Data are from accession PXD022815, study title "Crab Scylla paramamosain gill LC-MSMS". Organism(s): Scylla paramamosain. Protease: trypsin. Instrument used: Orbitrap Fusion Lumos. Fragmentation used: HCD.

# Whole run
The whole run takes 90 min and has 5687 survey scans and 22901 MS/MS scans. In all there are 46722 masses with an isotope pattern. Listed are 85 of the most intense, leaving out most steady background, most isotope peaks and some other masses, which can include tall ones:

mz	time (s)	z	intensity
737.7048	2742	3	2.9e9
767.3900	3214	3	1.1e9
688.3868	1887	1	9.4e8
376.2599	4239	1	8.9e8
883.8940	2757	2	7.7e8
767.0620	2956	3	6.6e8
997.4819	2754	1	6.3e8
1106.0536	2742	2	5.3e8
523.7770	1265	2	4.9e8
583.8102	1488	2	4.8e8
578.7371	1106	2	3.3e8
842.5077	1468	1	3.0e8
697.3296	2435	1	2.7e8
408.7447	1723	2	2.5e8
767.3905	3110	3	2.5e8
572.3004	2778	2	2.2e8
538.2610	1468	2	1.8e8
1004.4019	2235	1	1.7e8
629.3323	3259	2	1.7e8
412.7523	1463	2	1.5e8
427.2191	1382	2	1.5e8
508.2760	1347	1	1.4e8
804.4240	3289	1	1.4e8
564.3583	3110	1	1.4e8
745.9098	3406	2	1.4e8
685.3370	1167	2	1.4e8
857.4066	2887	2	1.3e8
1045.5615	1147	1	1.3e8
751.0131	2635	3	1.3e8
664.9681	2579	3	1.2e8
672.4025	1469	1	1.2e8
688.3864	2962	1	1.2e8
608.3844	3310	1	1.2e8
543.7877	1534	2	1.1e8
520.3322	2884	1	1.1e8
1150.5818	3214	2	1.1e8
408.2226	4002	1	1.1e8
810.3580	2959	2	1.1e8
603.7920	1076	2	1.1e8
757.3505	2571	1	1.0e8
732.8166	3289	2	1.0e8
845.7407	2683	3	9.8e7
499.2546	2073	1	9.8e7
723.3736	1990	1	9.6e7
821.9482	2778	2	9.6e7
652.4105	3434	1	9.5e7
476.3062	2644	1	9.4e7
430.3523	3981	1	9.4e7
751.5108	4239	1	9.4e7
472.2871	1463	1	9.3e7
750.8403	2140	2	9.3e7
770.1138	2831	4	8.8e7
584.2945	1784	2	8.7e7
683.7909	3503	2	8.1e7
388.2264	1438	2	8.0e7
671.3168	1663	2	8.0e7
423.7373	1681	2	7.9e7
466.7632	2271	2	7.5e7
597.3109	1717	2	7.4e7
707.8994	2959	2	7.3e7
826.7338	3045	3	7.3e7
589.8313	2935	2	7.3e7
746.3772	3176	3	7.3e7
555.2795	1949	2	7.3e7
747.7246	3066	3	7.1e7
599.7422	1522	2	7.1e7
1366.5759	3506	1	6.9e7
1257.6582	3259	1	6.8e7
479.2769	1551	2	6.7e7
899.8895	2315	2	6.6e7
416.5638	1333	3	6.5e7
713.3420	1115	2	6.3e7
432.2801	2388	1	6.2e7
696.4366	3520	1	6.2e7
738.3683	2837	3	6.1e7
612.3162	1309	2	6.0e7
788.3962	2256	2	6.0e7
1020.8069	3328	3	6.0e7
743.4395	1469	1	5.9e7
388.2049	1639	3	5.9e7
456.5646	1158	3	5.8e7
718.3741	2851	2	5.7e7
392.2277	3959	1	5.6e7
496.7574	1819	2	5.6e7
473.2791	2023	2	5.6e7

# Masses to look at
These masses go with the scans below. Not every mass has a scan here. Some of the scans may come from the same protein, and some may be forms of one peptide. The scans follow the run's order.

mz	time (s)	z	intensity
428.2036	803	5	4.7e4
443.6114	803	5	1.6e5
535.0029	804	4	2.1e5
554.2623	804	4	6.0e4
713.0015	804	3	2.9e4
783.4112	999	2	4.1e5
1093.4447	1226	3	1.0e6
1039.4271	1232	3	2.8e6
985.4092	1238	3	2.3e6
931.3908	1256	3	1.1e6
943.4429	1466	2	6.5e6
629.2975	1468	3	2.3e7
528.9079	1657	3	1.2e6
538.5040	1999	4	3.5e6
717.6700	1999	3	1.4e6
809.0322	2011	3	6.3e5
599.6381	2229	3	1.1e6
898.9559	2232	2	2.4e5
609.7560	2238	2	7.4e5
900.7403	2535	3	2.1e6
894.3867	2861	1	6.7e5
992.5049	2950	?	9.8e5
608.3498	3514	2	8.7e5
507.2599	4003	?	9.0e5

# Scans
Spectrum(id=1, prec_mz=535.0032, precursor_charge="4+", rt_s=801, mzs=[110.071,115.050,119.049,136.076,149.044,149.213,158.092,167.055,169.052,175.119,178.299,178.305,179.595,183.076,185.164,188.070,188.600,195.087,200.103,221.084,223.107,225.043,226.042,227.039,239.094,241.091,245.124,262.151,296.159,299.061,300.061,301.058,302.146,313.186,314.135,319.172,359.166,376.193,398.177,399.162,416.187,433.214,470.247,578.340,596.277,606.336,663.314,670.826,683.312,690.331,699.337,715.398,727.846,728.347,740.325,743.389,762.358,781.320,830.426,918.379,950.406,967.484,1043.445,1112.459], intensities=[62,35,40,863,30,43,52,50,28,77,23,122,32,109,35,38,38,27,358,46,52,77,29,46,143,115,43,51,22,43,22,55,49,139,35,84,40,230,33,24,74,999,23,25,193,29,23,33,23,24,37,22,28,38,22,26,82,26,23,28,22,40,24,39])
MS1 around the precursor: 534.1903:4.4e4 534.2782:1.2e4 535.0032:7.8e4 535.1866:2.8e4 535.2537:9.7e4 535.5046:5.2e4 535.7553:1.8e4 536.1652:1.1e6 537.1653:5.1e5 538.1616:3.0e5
Candidate: AQLVGHHSHTTGGGGGSYGGGSR (very high, 99%)
Source protein: Uncharacterized protein (O3P69_000147, A0AAW0UXX3)
Annotated peaks:
433.21 y5
136.08 Imm-Y
200.10 b2
376.19 y4
596.28 y6
313.19 b3
183.08 b2-NH3
319.17 y3
762.36 b17-H2O++
175.12 y1
416.19 y5-NH3
110.07 Imm-H
158.09 y1-NH3
262.15 y2
302.15 y3-NH3
245.12 y2-NH3
967.48 b9
359.17 y4-NH3
188.60 y4++
728.35 b16++ isotope
699.34 b15++
115.05 internal GG
670.83 b14++
179.60 y4-H2O++
606.34 b6
727.85 b16++
195.09 internal GH
743.39 b7
578.34 a6
690.33 b15-H2O++
683.31 y7
830.43 b8
715.40 a7
740.33 y8
296.16 b3-NH3
950.41 y12-H2O

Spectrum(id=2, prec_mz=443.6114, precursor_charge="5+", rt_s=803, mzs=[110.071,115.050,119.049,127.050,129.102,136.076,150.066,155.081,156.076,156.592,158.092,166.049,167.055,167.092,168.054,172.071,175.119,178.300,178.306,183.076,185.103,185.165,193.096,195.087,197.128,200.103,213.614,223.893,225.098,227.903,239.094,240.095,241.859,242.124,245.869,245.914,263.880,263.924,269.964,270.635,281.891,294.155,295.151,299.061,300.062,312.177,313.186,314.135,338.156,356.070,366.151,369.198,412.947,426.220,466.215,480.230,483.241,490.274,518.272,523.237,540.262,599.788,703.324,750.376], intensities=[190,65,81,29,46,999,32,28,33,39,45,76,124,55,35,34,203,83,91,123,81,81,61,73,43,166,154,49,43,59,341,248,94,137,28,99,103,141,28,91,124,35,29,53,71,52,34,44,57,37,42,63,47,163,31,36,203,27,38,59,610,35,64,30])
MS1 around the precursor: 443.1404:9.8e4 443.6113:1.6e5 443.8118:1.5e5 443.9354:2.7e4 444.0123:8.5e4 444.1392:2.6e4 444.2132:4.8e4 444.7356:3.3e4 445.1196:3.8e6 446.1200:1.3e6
Candidate: AQLVGHHSHTTGGGGGGYGGGGHR (high, 90%)
Source protein: Uncharacterized protein (O3P69_000147, A0AAW0UXX3)
Annotated peaks:
136.08 Imm-Y
540.26 y6
175.12 y1
483.24 y5
110.07 Imm-H
200.10 b2
426.22 y4
213.61 y4++
242.12 y5++
183.08 b2-NH3
270.64 y6++
185.10 y3++
195.09 internal GH
115.05 internal GG
703.32 y7
369.20 y3
167.09 internal GH-CO
312.18 y2
158.09 y1-NH3
225.10 internal HS
156.59 y2++
294.16 internal VGH
313.19 b3
172.07 internal GGG
295.15 y2-NH3

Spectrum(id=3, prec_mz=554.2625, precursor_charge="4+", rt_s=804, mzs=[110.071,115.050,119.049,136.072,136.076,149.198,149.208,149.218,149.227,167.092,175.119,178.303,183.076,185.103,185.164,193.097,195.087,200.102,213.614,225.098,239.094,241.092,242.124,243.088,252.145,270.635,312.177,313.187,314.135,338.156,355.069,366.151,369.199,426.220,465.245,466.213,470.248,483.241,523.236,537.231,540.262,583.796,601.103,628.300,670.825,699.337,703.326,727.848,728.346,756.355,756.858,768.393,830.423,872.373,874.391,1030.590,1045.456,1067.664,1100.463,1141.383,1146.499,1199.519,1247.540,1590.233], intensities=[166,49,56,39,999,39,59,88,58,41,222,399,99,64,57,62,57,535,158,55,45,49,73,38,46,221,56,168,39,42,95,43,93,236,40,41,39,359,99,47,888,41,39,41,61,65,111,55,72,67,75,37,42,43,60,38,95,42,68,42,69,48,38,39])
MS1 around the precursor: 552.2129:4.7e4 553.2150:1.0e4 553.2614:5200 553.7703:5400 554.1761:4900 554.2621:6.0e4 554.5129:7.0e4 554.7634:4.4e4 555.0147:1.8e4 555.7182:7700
Same neutral mass as scan 2, in a different charge state and at about the same time. The peaks in common include scan 2's y3++, y4, y4++, y5, y5++, y6, y6++ and y7.
Candidate: AQLVGHHSHTTGGGGGGYGGGGHR (very high, 99%)
Source protein: Uncharacterized protein (O3P69_000147, A0AAW0UXX3)
Annotated peaks:
136.08 Imm-Y
540.26 y6
200.10 b2
483.24 y5
426.22 y4
175.12 y1
270.64 y6++
313.19 b3
110.07 Imm-H
213.61 y4++
703.33 y7
183.08 b2-NH3
523.24 y13++
1045.46 y13
369.20 y3
756.86 b17++ isotope
242.12 y5++
728.35 b16++ isotope
1146.50 y14
756.36 b17++
699.34 b15++
185.10 y3++
670.83 b14++
874.39 y10
195.09 internal GH
312.18 y2
727.85 b16++
225.10 internal HS
115.05 internal GG
830.42 b8
466.21 y11++
167.09 internal GH-CO
1247.54 y15

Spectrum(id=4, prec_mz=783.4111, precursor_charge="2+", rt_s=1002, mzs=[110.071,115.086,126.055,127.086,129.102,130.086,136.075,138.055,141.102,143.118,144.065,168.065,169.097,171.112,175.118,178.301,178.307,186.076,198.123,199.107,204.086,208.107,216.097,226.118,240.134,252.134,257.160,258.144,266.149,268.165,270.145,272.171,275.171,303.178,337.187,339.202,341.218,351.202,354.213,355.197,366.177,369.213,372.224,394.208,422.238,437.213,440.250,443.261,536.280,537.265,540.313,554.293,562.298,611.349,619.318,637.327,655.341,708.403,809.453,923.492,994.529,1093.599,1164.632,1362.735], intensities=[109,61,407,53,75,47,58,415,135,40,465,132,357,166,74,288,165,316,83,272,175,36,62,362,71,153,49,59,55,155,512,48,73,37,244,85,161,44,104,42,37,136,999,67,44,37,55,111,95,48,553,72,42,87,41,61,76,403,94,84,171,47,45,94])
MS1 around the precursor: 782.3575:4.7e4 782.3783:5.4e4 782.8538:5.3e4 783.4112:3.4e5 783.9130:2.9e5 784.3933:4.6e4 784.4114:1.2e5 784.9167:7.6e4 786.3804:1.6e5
Candidate: TPAVANTPAPAPQK + O-linked sugar of composition HexNAc1 (+203.079 Da) (site open) (high, 90%)
Source protein: Sushi domain-containing protein (O3P69_000963, A0AAW0USN3)
Annotated peaks:
372.22 y3
540.31 y5
270.15 b3
144.07 HexNAc fragment
138.06 HexNAc fragment
708.40 y7
226.12 internal PQ
169.10 internal PA
186.08 HexNAc-H2O
199.11 b2
337.19 internal PAPA
204.09 HexNAc
994.53 y10
171.11 a2
341.22 a4
268.17 internal PAV
252.13 b3-H2O
369.21 b4
141.10 internal PA-CO
168.07 HexNAc-2H2O
443.26 y4
354.21 y3-H2O
536.28 b6-H2O
809.45 y8
1362.74 Y0
611.35 y6
339.20 internal PAVA
923.49 y9
198.12 internal PQ-CO
655.34 b7
129.10 y1-H2O
275.17 y2
554.29 b6
240.13 internal APA
394.21 internal PAPQ
216.10 internal NT
637.33 b7-H2O
258.14 y2-NH3
440.25 b5
266.15 internal PAP
257.16 y2-H2O
537.27 b6-NH3
130.09 y1-NH3
1093.60 y11
1164.63 y12
422.24 b5-H2O
351.20 b4-H2O
355.20 y3-NH3
562.30 internal PAPAPQ

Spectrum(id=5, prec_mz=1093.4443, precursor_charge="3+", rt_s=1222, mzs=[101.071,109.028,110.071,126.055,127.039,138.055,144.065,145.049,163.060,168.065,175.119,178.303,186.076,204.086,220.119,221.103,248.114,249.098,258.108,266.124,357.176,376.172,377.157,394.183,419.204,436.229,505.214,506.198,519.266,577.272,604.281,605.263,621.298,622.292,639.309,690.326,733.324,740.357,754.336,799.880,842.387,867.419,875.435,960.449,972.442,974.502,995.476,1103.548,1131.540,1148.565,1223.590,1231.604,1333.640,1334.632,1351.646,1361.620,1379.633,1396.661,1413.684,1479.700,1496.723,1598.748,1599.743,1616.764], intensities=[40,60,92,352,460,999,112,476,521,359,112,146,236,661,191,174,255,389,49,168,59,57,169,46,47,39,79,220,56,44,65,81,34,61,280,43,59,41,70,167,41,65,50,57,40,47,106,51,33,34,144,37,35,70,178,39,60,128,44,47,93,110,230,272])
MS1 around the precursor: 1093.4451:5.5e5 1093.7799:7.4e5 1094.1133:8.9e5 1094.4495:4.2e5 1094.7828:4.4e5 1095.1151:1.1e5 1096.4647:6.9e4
Candidate: QHQEVQLDFN(+1864.63)R (high, 90%)
Source protein: Fibrinogen C-terminal domain-containing protein (O3P69_015306, A0AAW0T5P5)
Annotated peaks:
138.06 HexNAc fragment
204.09 HexNAc
249.10 b2-NH3
168.07 HexNAc-2H2O
1616.76 Y1
248.11 b2-H2O
186.08 HexNAc-H2O
506.20 b4-NH3
377.16 b3-NH3
266.12 b2
175.12 y1
144.07 HexNAc fragment
110.07 Imm-H
605.26 b5-NH3
505.21 b4-H2O
604.28 b5-H2O
622.29 b5
733.32 b6-NH3
357.18 internal QEV
960.45 b8-H2O
376.17 b3-H2O
258.11 internal QE
419.20 y3-NH3
394.18 b3
1413.68 Y0
101.07 a1
436.23 y3
1148.57 y9
1131.54 y9-NH3

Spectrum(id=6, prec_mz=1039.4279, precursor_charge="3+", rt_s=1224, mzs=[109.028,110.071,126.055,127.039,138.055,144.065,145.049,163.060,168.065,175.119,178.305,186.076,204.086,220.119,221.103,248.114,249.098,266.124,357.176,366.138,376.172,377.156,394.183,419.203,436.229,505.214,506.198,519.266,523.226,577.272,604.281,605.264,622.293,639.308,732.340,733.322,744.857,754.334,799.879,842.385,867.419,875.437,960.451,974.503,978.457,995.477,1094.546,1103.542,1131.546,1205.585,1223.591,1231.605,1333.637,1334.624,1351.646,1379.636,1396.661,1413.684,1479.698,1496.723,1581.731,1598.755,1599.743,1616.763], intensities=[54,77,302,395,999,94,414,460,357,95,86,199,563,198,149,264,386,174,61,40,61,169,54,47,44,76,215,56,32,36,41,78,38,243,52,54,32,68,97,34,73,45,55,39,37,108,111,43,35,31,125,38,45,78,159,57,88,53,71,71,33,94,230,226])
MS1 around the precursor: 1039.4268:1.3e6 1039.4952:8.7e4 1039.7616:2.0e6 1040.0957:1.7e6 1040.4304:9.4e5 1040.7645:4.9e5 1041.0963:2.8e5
Candidate: QHQEVQLDFN(+1702.58)R (high, 90%)
Source protein: Fibrinogen C-terminal domain-containing protein (O3P69_015306, A0AAW0T5P5)
Annotated peaks:
138.06 HexNAc fragment
204.09 HexNAc
249.10 b2-NH3
168.07 HexNAc-2H2O
248.11 b2-H2O
1616.76 Y1
506.20 b4-NH3
186.08 HexNAc-H2O
266.12 b2
377.16 b3-NH3
175.12 y1
144.07 HexNAc fragment
605.26 b5-NH3
110.07 Imm-H
505.21 b4-H2O
376.17 b3-H2O
357.18 internal QEV
960.45 b8-H2O
394.18 b3
733.32 b6-NH3
1413.68 Y0
732.34 b6-H2O
419.20 y3-NH3
436.23 y3
604.28 b5-H2O
366.14 HexHexNAc
622.29 b5
978.46 b8
1131.55 y9-NH3
523.23 b4

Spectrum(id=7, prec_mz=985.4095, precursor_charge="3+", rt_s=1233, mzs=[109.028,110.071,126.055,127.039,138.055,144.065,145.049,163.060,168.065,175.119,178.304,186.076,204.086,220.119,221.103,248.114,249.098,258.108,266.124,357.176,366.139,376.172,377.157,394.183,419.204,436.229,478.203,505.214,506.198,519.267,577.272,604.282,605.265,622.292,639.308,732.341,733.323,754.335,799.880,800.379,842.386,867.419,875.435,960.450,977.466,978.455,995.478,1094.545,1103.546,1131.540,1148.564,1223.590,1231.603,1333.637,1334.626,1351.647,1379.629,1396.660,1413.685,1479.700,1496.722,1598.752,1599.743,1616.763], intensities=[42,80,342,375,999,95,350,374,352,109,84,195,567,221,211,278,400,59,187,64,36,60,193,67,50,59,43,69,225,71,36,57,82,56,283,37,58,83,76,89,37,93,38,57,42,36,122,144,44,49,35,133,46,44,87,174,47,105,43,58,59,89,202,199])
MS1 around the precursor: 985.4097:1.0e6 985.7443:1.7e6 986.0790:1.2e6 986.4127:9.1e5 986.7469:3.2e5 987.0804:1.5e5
Candidate: QHQEVQLDFN(+1540.53)R (high, 90%)
Source protein: Fibrinogen C-terminal domain-containing protein (O3P69_015306, A0AAW0T5P5)
Annotated peaks:
138.06 HexNAc fragment
204.09 HexNAc
249.10 b2-NH3
168.07 HexNAc-2H2O
248.11 b2-H2O
506.20 b4-NH3
1616.76 Y1
186.08 HexNAc-H2O
377.16 b3-NH3
266.12 b2
175.12 y1
144.07 HexNAc fragment
605.27 b5-NH3
110.07 Imm-H
505.21 b4-H2O
394.18 b3
357.18 internal QEV
376.17 b3-H2O
436.23 y3
258.11 internal QE
733.32 b6-NH3
960.45 b8-H2O
604.28 b5-H2O
622.29 b5
419.20 y3-NH3
1131.54 y9-NH3
1413.69 Y0
732.34 b6-H2O
366.14 HexHexNAc
978.46 b8
1148.56 y9

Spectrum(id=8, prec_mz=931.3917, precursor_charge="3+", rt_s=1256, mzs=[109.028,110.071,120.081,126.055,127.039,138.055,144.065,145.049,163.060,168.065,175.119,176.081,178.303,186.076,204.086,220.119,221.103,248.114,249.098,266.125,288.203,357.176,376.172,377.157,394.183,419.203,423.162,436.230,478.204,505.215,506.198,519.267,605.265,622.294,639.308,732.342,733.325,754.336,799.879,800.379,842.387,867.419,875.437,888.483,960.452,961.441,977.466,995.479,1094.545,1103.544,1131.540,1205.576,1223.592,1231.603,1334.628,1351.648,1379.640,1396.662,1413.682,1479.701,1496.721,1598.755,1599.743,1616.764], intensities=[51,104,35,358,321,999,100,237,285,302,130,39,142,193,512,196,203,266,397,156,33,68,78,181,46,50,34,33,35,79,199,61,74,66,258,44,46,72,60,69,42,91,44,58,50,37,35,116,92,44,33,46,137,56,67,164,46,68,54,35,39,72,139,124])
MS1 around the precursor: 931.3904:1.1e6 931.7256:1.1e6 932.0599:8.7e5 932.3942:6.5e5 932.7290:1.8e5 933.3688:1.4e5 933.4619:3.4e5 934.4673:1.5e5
Candidate: QHQEVQLDFN(+1378.48)R (high, 90%)
Source protein: Fibrinogen C-terminal domain-containing protein (O3P69_015306, A0AAW0T5P5)
Annotated peaks:
138.06 HexNAc fragment
204.09 HexNAc
249.10 b2-NH3
168.07 HexNAc-2H2O
248.11 b2-H2O
506.20 b4-NH3
186.08 HexNAc-H2O
377.16 b3-NH3
266.13 b2
175.12 y1
1616.76 Y1
110.07 Imm-H
144.07 HexNAc fragment
505.22 b4-H2O
376.17 b3-H2O
605.27 b5-NH3
357.18 internal QEV
622.29 b5
1413.68 Y0
419.20 y3-NH3
960.45 b8-H2O
394.18 b3
733.33 b6-NH3
732.34 b6-H2O
961.44 b8-NH3
120.08 Imm-F
1131.54 y9-NH3
436.23 y3

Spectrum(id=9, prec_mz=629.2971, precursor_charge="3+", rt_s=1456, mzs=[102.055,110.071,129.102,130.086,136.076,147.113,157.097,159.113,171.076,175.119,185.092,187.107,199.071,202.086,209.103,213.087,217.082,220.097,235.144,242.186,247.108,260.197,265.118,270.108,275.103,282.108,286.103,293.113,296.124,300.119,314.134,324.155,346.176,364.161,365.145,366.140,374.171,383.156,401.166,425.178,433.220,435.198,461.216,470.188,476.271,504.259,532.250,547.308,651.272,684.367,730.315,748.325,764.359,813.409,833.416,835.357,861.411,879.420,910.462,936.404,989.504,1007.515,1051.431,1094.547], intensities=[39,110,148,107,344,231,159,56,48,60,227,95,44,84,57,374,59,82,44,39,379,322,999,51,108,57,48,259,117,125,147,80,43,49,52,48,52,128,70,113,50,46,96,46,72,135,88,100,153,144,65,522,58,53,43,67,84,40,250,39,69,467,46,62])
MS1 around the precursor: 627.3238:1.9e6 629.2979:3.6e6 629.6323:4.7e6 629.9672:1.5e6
Candidate: EYVSPDTSPPEHATDIK (very high, 99%)
Source protein: Fibrinogen C-terminal domain-containing protein (O3P69_015306, A0AAW0T5P5)
Annotated peaks:
265.12 a2
1007.52 y9
213.09 internal PD
136.08 Imm-Y
260.20 y2
293.11 b2
910.46 y8
147.11 y1
185.09 internal SP
157.10 internal SP-CO
651.27 internal PEHATD
129.10 y1-H2O
314.13 internal PDT
684.37 y6
504.26 y9++
300.12 internal SPD
296.12 internal PDT-H2O
425.18 internal HATD
110.07 Imm-H
275.10 b2-H2O
130.09 y1-NH3
547.31 y5
461.22 internal PPEH
187.11 internal VS
532.25 internal PPEHA
324.16 internal PPE
476.27 y4
401.17 internal SPDT
989.50 y9-H2O
1094.55 y10
217.08 internal DT
282.11 internal SPD-H2O
209.10 internal HA
159.11 internal VS-CO
813.41 y7
374.17 b3-H2O
364.16 internal PEH
435.20 internal PEHA
199.07 internal DT-H2O
242.19 y2-H2O
102.06 a1

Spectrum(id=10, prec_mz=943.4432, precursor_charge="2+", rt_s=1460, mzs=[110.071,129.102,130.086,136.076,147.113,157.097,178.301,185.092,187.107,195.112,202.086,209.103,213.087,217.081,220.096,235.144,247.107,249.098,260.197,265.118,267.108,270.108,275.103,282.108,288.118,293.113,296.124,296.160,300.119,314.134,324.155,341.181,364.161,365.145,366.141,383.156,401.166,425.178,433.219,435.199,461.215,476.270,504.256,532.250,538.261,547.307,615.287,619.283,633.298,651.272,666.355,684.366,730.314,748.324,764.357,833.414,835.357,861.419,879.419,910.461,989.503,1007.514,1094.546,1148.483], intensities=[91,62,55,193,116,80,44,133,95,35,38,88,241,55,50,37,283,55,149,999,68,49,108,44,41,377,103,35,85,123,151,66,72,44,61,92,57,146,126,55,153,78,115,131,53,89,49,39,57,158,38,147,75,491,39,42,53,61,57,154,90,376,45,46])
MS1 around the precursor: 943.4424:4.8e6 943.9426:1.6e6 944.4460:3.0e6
Same neutral mass as scan 9, at another charge and at about the same time. Recurring here: scan 9's y2, y4, y5, y6, y8, y9, y9++ and y10.
Candidate: EYVSPDTSPPEHATDIK (very high, 99%)
Source protein: Fibrinogen C-terminal domain-containing protein (O3P69_015306, A0AAW0T5P5)
Annotated peaks:
265.12 a2
293.11 b2
1007.51 y9
213.09 internal PD
136.08 Imm-Y
651.27 internal PEHATD
910.46 y8
461.22 internal PPEH
324.16 internal PPE
260.20 y2
684.37 y6
425.18 internal HATD
185.09 internal SP
532.25 internal PPEHA
314.13 internal PDT
147.11 y1
504.26 y9++
275.10 b2-H2O
296.12 internal PDT-H2O
187.11 internal VS
110.07 Imm-H
989.50 y9-H2O
547.31 y5
209.10 internal HA
300.12 internal SPD
157.10 internal SP-CO
476.27 y4
364.16 internal PEH
267.11 internal EH
129.10 y1-H2O
401.17 internal SPDT
633.30 internal PPEHAT
435.20 internal PEHA
217.08 internal DT
130.09 y1-NH3
249.10 internal EH-H2O
270.11 internal ATD-H2O
1094.55 y10
282.11 internal SPD-H2O
288.12 internal ATD
666.36 y6-H2O
195.11 internal PP

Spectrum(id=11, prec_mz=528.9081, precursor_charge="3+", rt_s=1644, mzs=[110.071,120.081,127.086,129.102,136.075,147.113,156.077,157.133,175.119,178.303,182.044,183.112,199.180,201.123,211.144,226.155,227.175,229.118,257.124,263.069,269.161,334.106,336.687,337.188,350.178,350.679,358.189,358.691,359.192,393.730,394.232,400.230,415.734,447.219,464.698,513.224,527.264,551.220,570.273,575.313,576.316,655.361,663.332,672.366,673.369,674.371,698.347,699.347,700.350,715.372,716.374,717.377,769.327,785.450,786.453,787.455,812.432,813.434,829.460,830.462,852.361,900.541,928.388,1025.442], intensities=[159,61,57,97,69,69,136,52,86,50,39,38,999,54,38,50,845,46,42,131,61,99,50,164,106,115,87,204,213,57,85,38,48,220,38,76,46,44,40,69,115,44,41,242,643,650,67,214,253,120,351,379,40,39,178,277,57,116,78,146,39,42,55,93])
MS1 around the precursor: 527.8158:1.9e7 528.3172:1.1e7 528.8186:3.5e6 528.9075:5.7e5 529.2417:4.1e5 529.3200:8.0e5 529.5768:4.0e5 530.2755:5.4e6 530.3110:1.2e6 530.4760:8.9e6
Candidate: LDM(+15.99)ALPSGGHDFATH (low, 50%); none of these (low, 50%)
Source protein: Fibrinogen C-terminal domain-containing protein (O3P69_015306, A0AAW0T5P5), if the peptide is right
Annotated peaks:
110.07 Imm-H
156.08 y1
1025.44 y10
513.22 y10++
120.08 Imm-F
928.39 y9
201.12 a2
229.12 b2
257.12 y2
464.70 y9++

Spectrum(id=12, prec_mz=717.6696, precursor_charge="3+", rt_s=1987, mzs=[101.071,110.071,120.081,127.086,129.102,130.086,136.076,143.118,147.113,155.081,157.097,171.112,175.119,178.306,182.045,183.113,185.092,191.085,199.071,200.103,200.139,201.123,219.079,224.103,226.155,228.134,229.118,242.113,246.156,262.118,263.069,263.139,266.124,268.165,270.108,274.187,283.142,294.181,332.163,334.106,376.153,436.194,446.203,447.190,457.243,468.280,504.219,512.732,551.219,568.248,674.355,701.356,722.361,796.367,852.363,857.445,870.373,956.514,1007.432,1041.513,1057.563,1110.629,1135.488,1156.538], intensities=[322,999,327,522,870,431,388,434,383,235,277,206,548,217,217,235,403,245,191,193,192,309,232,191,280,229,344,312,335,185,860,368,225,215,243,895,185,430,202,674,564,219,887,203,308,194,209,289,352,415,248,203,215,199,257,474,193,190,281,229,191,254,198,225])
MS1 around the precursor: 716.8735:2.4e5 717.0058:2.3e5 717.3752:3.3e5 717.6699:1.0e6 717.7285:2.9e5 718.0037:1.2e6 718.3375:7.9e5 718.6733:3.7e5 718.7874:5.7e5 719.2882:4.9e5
Candidate: LDM(+15.99)ALPSGGHDFATHQYFK (very high, 99%)
Source protein: Fibrinogen C-terminal domain-containing protein (O3P69_015306, A0AAW0T5P5)
Annotated peaks:
110.07 Imm-H
129.10 y1-H2O
334.11 internal DM(+15.99)A
376.15 b3
130.09 y1-NH3
294.18 y2
136.08 Imm-Y
147.11 y1
551.22 internal PSGGHD
229.12 b2
120.08 Imm-F
101.07 Imm-Q
242.11 internal PSG
201.12 a2
457.24 y3
1041.51 y8
1156.54 y9
436.19 internal PSGGH
722.36 y5
447.19 b4
332.16 internal M(+15.99)AL
796.37 y14++
224.10 internal PSG-H2O

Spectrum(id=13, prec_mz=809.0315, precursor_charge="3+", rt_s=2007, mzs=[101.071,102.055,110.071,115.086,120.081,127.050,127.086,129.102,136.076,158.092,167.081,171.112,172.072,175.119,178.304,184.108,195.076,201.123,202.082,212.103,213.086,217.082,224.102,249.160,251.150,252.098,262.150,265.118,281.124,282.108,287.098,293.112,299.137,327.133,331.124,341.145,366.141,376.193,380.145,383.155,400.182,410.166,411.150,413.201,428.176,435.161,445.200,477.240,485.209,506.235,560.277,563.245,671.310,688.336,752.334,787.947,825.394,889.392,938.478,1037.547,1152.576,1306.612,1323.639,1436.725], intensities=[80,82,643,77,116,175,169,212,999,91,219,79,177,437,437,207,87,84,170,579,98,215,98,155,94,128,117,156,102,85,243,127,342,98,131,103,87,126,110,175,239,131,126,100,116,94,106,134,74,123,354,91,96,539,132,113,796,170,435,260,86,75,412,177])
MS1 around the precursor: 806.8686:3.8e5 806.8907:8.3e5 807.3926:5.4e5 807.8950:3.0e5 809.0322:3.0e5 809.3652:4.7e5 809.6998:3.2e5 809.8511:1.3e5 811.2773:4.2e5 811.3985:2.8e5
Candidate: GNPNSEYYLGNDVLHQM(+15.99)TNSR (high, 90%)
Source protein: Fibrinogen C-terminal domain-containing protein (O3P69_015306, A0AAW0T5P5)
Annotated peaks:
136.08 Imm-Y
825.39 y7-CH4SO
110.07 Imm-H
688.34 y6-CH4SO
175.12 y1
938.48 y8-CH4SO
1323.64 y12-CH4SO
560.28 y5-CH4SO
1037.55 y9-CH4SO
287.10 internal GND
400.18 internal LGND
1436.73 y13-CH4SO
172.07 b2
889.39 y7
477.24 y4
752.33 y6
331.12 internal NSE
252.10 b3-NH3
376.19 y3
262.15 y2
428.18 internal PNSE
380.15 internal SEY
445.20 y7++
413.20 y7-CH4SO++
158.09 y1-NH3
366.14 b4-NH3
1152.58 y10-CH4SO
102.06 Imm-E
101.07 Imm-Q

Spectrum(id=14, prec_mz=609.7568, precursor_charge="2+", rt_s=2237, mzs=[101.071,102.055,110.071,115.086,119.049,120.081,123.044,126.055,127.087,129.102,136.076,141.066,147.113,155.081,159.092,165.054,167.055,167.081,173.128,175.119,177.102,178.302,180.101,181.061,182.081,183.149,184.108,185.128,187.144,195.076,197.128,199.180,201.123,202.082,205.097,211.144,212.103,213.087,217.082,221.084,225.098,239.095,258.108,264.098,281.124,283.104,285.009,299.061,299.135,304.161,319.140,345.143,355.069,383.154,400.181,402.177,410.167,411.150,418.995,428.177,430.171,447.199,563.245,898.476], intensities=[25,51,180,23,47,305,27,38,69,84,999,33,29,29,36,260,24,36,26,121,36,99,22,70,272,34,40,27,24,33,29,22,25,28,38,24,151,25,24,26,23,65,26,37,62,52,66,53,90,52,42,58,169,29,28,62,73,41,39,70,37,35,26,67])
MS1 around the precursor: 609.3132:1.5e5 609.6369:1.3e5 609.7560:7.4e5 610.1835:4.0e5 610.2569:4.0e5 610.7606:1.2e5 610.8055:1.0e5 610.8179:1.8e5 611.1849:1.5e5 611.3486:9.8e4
Candidate: AGFGNPNSEYY (low, 60%); none of these (low, 40%)
Source protein: Fibrinogen C-terminal domain-containing protein (O3P69_015306, A0AAW0T5P5), if the peptide is right
Annotated peaks:
136.08 Imm-Y
120.08 Imm-F
182.08 y1
299.14 internal PNS
428.18 internal PNSE
281.12 internal PNS-H2O
345.14 y2
102.06 Imm-E
319.14 internal FGN
430.17 b5-NH3
447.20 b5
101.07 a2

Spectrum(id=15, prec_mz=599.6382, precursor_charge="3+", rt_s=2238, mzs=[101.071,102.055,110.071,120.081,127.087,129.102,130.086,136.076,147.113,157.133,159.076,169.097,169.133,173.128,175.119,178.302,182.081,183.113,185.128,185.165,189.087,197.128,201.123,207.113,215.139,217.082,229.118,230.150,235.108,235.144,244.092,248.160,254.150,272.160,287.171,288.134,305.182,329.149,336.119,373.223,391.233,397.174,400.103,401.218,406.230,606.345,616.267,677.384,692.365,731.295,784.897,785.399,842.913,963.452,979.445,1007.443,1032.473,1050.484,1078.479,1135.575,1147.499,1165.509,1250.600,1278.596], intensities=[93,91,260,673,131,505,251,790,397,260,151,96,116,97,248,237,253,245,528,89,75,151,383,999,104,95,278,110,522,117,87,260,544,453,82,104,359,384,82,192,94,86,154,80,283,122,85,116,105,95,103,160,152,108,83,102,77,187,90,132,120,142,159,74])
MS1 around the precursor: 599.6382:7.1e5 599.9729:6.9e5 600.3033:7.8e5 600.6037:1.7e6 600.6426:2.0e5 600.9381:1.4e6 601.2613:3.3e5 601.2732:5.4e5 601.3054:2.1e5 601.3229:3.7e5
Candidate: IDSEENRYLASLTGTK (very high, 99%)
Source protein: Fibrinogen C-terminal domain-containing protein (O3P69_015306, A0AAW0T5P5)
Annotated peaks:
136.08 Imm-Y
254.15 internal LAS-H2O
129.10 y1-H2O
272.16 internal LAS
147.11 y1
201.12 a2
305.18 y3
406.23 y4
229.12 b2
248.16 y2
130.09 y1-NH3
785.40 y14++ isotope
1250.60 a11
606.35 y6
677.38 y7
230.15 y2-H2O
784.90 y14++
1007.44 b8
102.06 Imm-E
979.45 a8
287.17 y3-H2O
1278.60 b11

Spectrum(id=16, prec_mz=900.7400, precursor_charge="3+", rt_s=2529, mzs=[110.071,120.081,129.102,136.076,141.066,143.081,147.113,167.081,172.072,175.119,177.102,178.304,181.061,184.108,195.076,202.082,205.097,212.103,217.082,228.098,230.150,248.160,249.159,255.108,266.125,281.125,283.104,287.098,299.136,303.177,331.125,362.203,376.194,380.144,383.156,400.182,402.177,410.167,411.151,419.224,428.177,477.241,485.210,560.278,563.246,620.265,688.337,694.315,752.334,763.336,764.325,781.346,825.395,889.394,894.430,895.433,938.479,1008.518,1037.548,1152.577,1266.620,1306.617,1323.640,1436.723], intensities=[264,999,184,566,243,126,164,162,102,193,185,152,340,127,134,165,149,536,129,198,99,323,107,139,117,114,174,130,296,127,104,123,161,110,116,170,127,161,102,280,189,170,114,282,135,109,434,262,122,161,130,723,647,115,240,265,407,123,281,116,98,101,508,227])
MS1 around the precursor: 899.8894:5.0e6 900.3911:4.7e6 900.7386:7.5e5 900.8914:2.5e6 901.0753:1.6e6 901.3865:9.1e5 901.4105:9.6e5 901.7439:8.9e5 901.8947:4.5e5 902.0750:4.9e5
Compared with scan 13, the neutral mass is about 275.13 Da heavier. The peaks in common include scan 13's y1, y3, y4, y6 and y7.
Candidate: AGFGNPNSEYYLGNDVLHQM(+15.99)TNSR (moderate, 80%); none of these (very low, 20%)
Source protein: Fibrinogen C-terminal domain-containing protein (O3P69_015306, A0AAW0T5P5), if the peptide is right
Annotated peaks:
120.08 Imm-F
825.40 y7-CH4SO
136.08 Imm-Y
1323.64 y12-CH4SO
688.34 y6-CH4SO
938.48 y8-CH4SO
299.14 internal PNS
560.28 y5-CH4SO
1037.55 y9-CH4SO
110.07 Imm-H
694.32 y12++
1436.72 y13-CH4SO
175.12 y1
428.18 internal PNSE
477.24 y4
400.18 internal LGND
376.19 y3
287.10 internal GND
752.33 y6
1152.58 y10-CH4SO
889.39 y7
281.13 internal PNS-H2O
380.14 internal SEY
331.13 internal NSE
1266.62 y11-CH4SO

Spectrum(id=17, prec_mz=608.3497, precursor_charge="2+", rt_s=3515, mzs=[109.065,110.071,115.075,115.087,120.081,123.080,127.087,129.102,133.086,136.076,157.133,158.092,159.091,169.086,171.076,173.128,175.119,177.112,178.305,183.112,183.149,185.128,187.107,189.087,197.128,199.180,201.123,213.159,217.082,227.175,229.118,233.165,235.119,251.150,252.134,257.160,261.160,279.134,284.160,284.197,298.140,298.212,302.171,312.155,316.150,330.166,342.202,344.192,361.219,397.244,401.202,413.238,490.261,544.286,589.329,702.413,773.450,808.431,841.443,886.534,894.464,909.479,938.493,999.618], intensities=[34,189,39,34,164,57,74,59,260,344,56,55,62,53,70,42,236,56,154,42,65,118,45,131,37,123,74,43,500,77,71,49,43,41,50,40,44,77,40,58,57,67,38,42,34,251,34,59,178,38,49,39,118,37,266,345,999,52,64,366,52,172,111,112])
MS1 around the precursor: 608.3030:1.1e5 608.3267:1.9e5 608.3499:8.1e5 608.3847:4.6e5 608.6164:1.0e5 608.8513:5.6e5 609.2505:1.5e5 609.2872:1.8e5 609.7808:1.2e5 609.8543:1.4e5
Candidate: TDLIALVESVR (very high, 99%)
Source protein: Uncharacterized protein (D2DT20)
Annotated peaks:
773.45 y7
217.08 b2
886.53 y8
702.41 y6
589.33 y5
330.17 b3
175.12 y1
361.22 y3
189.09 a2
199.18 internal LI-CO
185.13 internal IA
490.26 y4
999.62 y9
227.18 internal LI
201.12 internal DL-CO
229.12 internal DL
298.21 internal LIA
344.19 y3-NH3
284.20 internal ALV
298.14 internal VES-H2O
157.13 internal IA-CO
158.09 y1-NH3
187.11 internal SV
213.16 internal LV
312.16 b3-H2O
257.16 y2-NH3
413.24 internal DLIA
302.17 a3
316.15 internal VES
342.20 internal DLI

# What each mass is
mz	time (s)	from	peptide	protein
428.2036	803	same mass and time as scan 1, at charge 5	AQLVGHHSHTTGGGGGSYGGGSR	Uncharacterized protein (A0AAW0UXX3)
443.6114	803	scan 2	AQLVGHHSHTTGGGGGGYGGGGHR	Uncharacterized protein (A0AAW0UXX3)
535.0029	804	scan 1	AQLVGHHSHTTGGGGGSYGGGSR	Uncharacterized protein (A0AAW0UXX3)
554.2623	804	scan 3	AQLVGHHSHTTGGGGGGYGGGGHR	Uncharacterized protein (A0AAW0UXX3)
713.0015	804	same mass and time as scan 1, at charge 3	AQLVGHHSHTTGGGGGSYGGGSR	Uncharacterized protein (A0AAW0UXX3)
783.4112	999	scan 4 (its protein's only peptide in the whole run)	TPAVANTPAPAPQK and O-linked sugar of composition HexNAc1 (+203.079 Da), position not fixed by the fragments	Sushi domain-containing protein (A0AAW0USN3) (rests on one peptide)
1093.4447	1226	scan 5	QHQEVQLDFN(+1864.63)R	Fibrinogen C-terminal domain-containing protein (A0AAW0T5P5)
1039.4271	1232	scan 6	QHQEVQLDFN(+1702.58)R	Fibrinogen C-terminal domain-containing protein (A0AAW0T5P5)
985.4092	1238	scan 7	QHQEVQLDFN(+1540.53)R	Fibrinogen C-terminal domain-containing protein (A0AAW0T5P5)
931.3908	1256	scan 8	QHQEVQLDFN(+1378.48)R	Fibrinogen C-terminal domain-containing protein (A0AAW0T5P5)
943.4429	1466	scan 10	EYVSPDTSPPEHATDIK	Fibrinogen C-terminal domain-containing protein (A0AAW0T5P5)
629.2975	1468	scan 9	EYVSPDTSPPEHATDIK	Fibrinogen C-terminal domain-containing protein (A0AAW0T5P5)
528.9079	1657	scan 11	LDM(+15.99)ALPSGGHDFATH (only a guess)	Fibrinogen C-terminal domain-containing protein (A0AAW0T5P5), if the peptide is right
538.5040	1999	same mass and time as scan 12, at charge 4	LDM(+15.99)ALPSGGHDFATHQYFK	Fibrinogen C-terminal domain-containing protein (A0AAW0T5P5)
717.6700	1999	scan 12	LDM(+15.99)ALPSGGHDFATHQYFK	Fibrinogen C-terminal domain-containing protein (A0AAW0T5P5)
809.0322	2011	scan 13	GNPNSEYYLGNDVLHQM(+15.99)TNSR	Fibrinogen C-terminal domain-containing protein (A0AAW0T5P5)
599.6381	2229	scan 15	IDSEENRYLASLTGTK	Fibrinogen C-terminal domain-containing protein (A0AAW0T5P5)
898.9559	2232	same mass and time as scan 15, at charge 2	IDSEENRYLASLTGTK	Fibrinogen C-terminal domain-containing protein (A0AAW0T5P5)
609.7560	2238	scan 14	AGFGNPNSEYY (uncertain)	Fibrinogen C-terminal domain-containing protein (A0AAW0T5P5), if the peptide is right
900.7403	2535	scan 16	AGFGNPNSEYYLGNDVLHQM(+15.99)TNSR (uncertain)	Fibrinogen C-terminal domain-containing protein (A0AAW0T5P5), if the peptide is right
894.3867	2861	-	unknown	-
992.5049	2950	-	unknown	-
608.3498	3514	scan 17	TDLIALVESVR	Uncharacterized protein (D2DT20)
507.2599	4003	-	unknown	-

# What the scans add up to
- Scans 1, 2 and 3: 2 peptides of Uncharacterized protein (O3P69_000147, A0AAW0UXX3). These scans cover residues 65-87 and 98-121 of its 206 residues.
- Scans 5, 6, 7, 8, 9, 10, 12, 13 and 15: 5 peptides of Fibrinogen C-terminal domain-containing protein (O3P69_015306, A0AAW0T5P5). These scans cover residues 119-135, 195-205, 215-235 and 241-275 of its 377 residues. Scans 11, 14 and 16 may belong here too.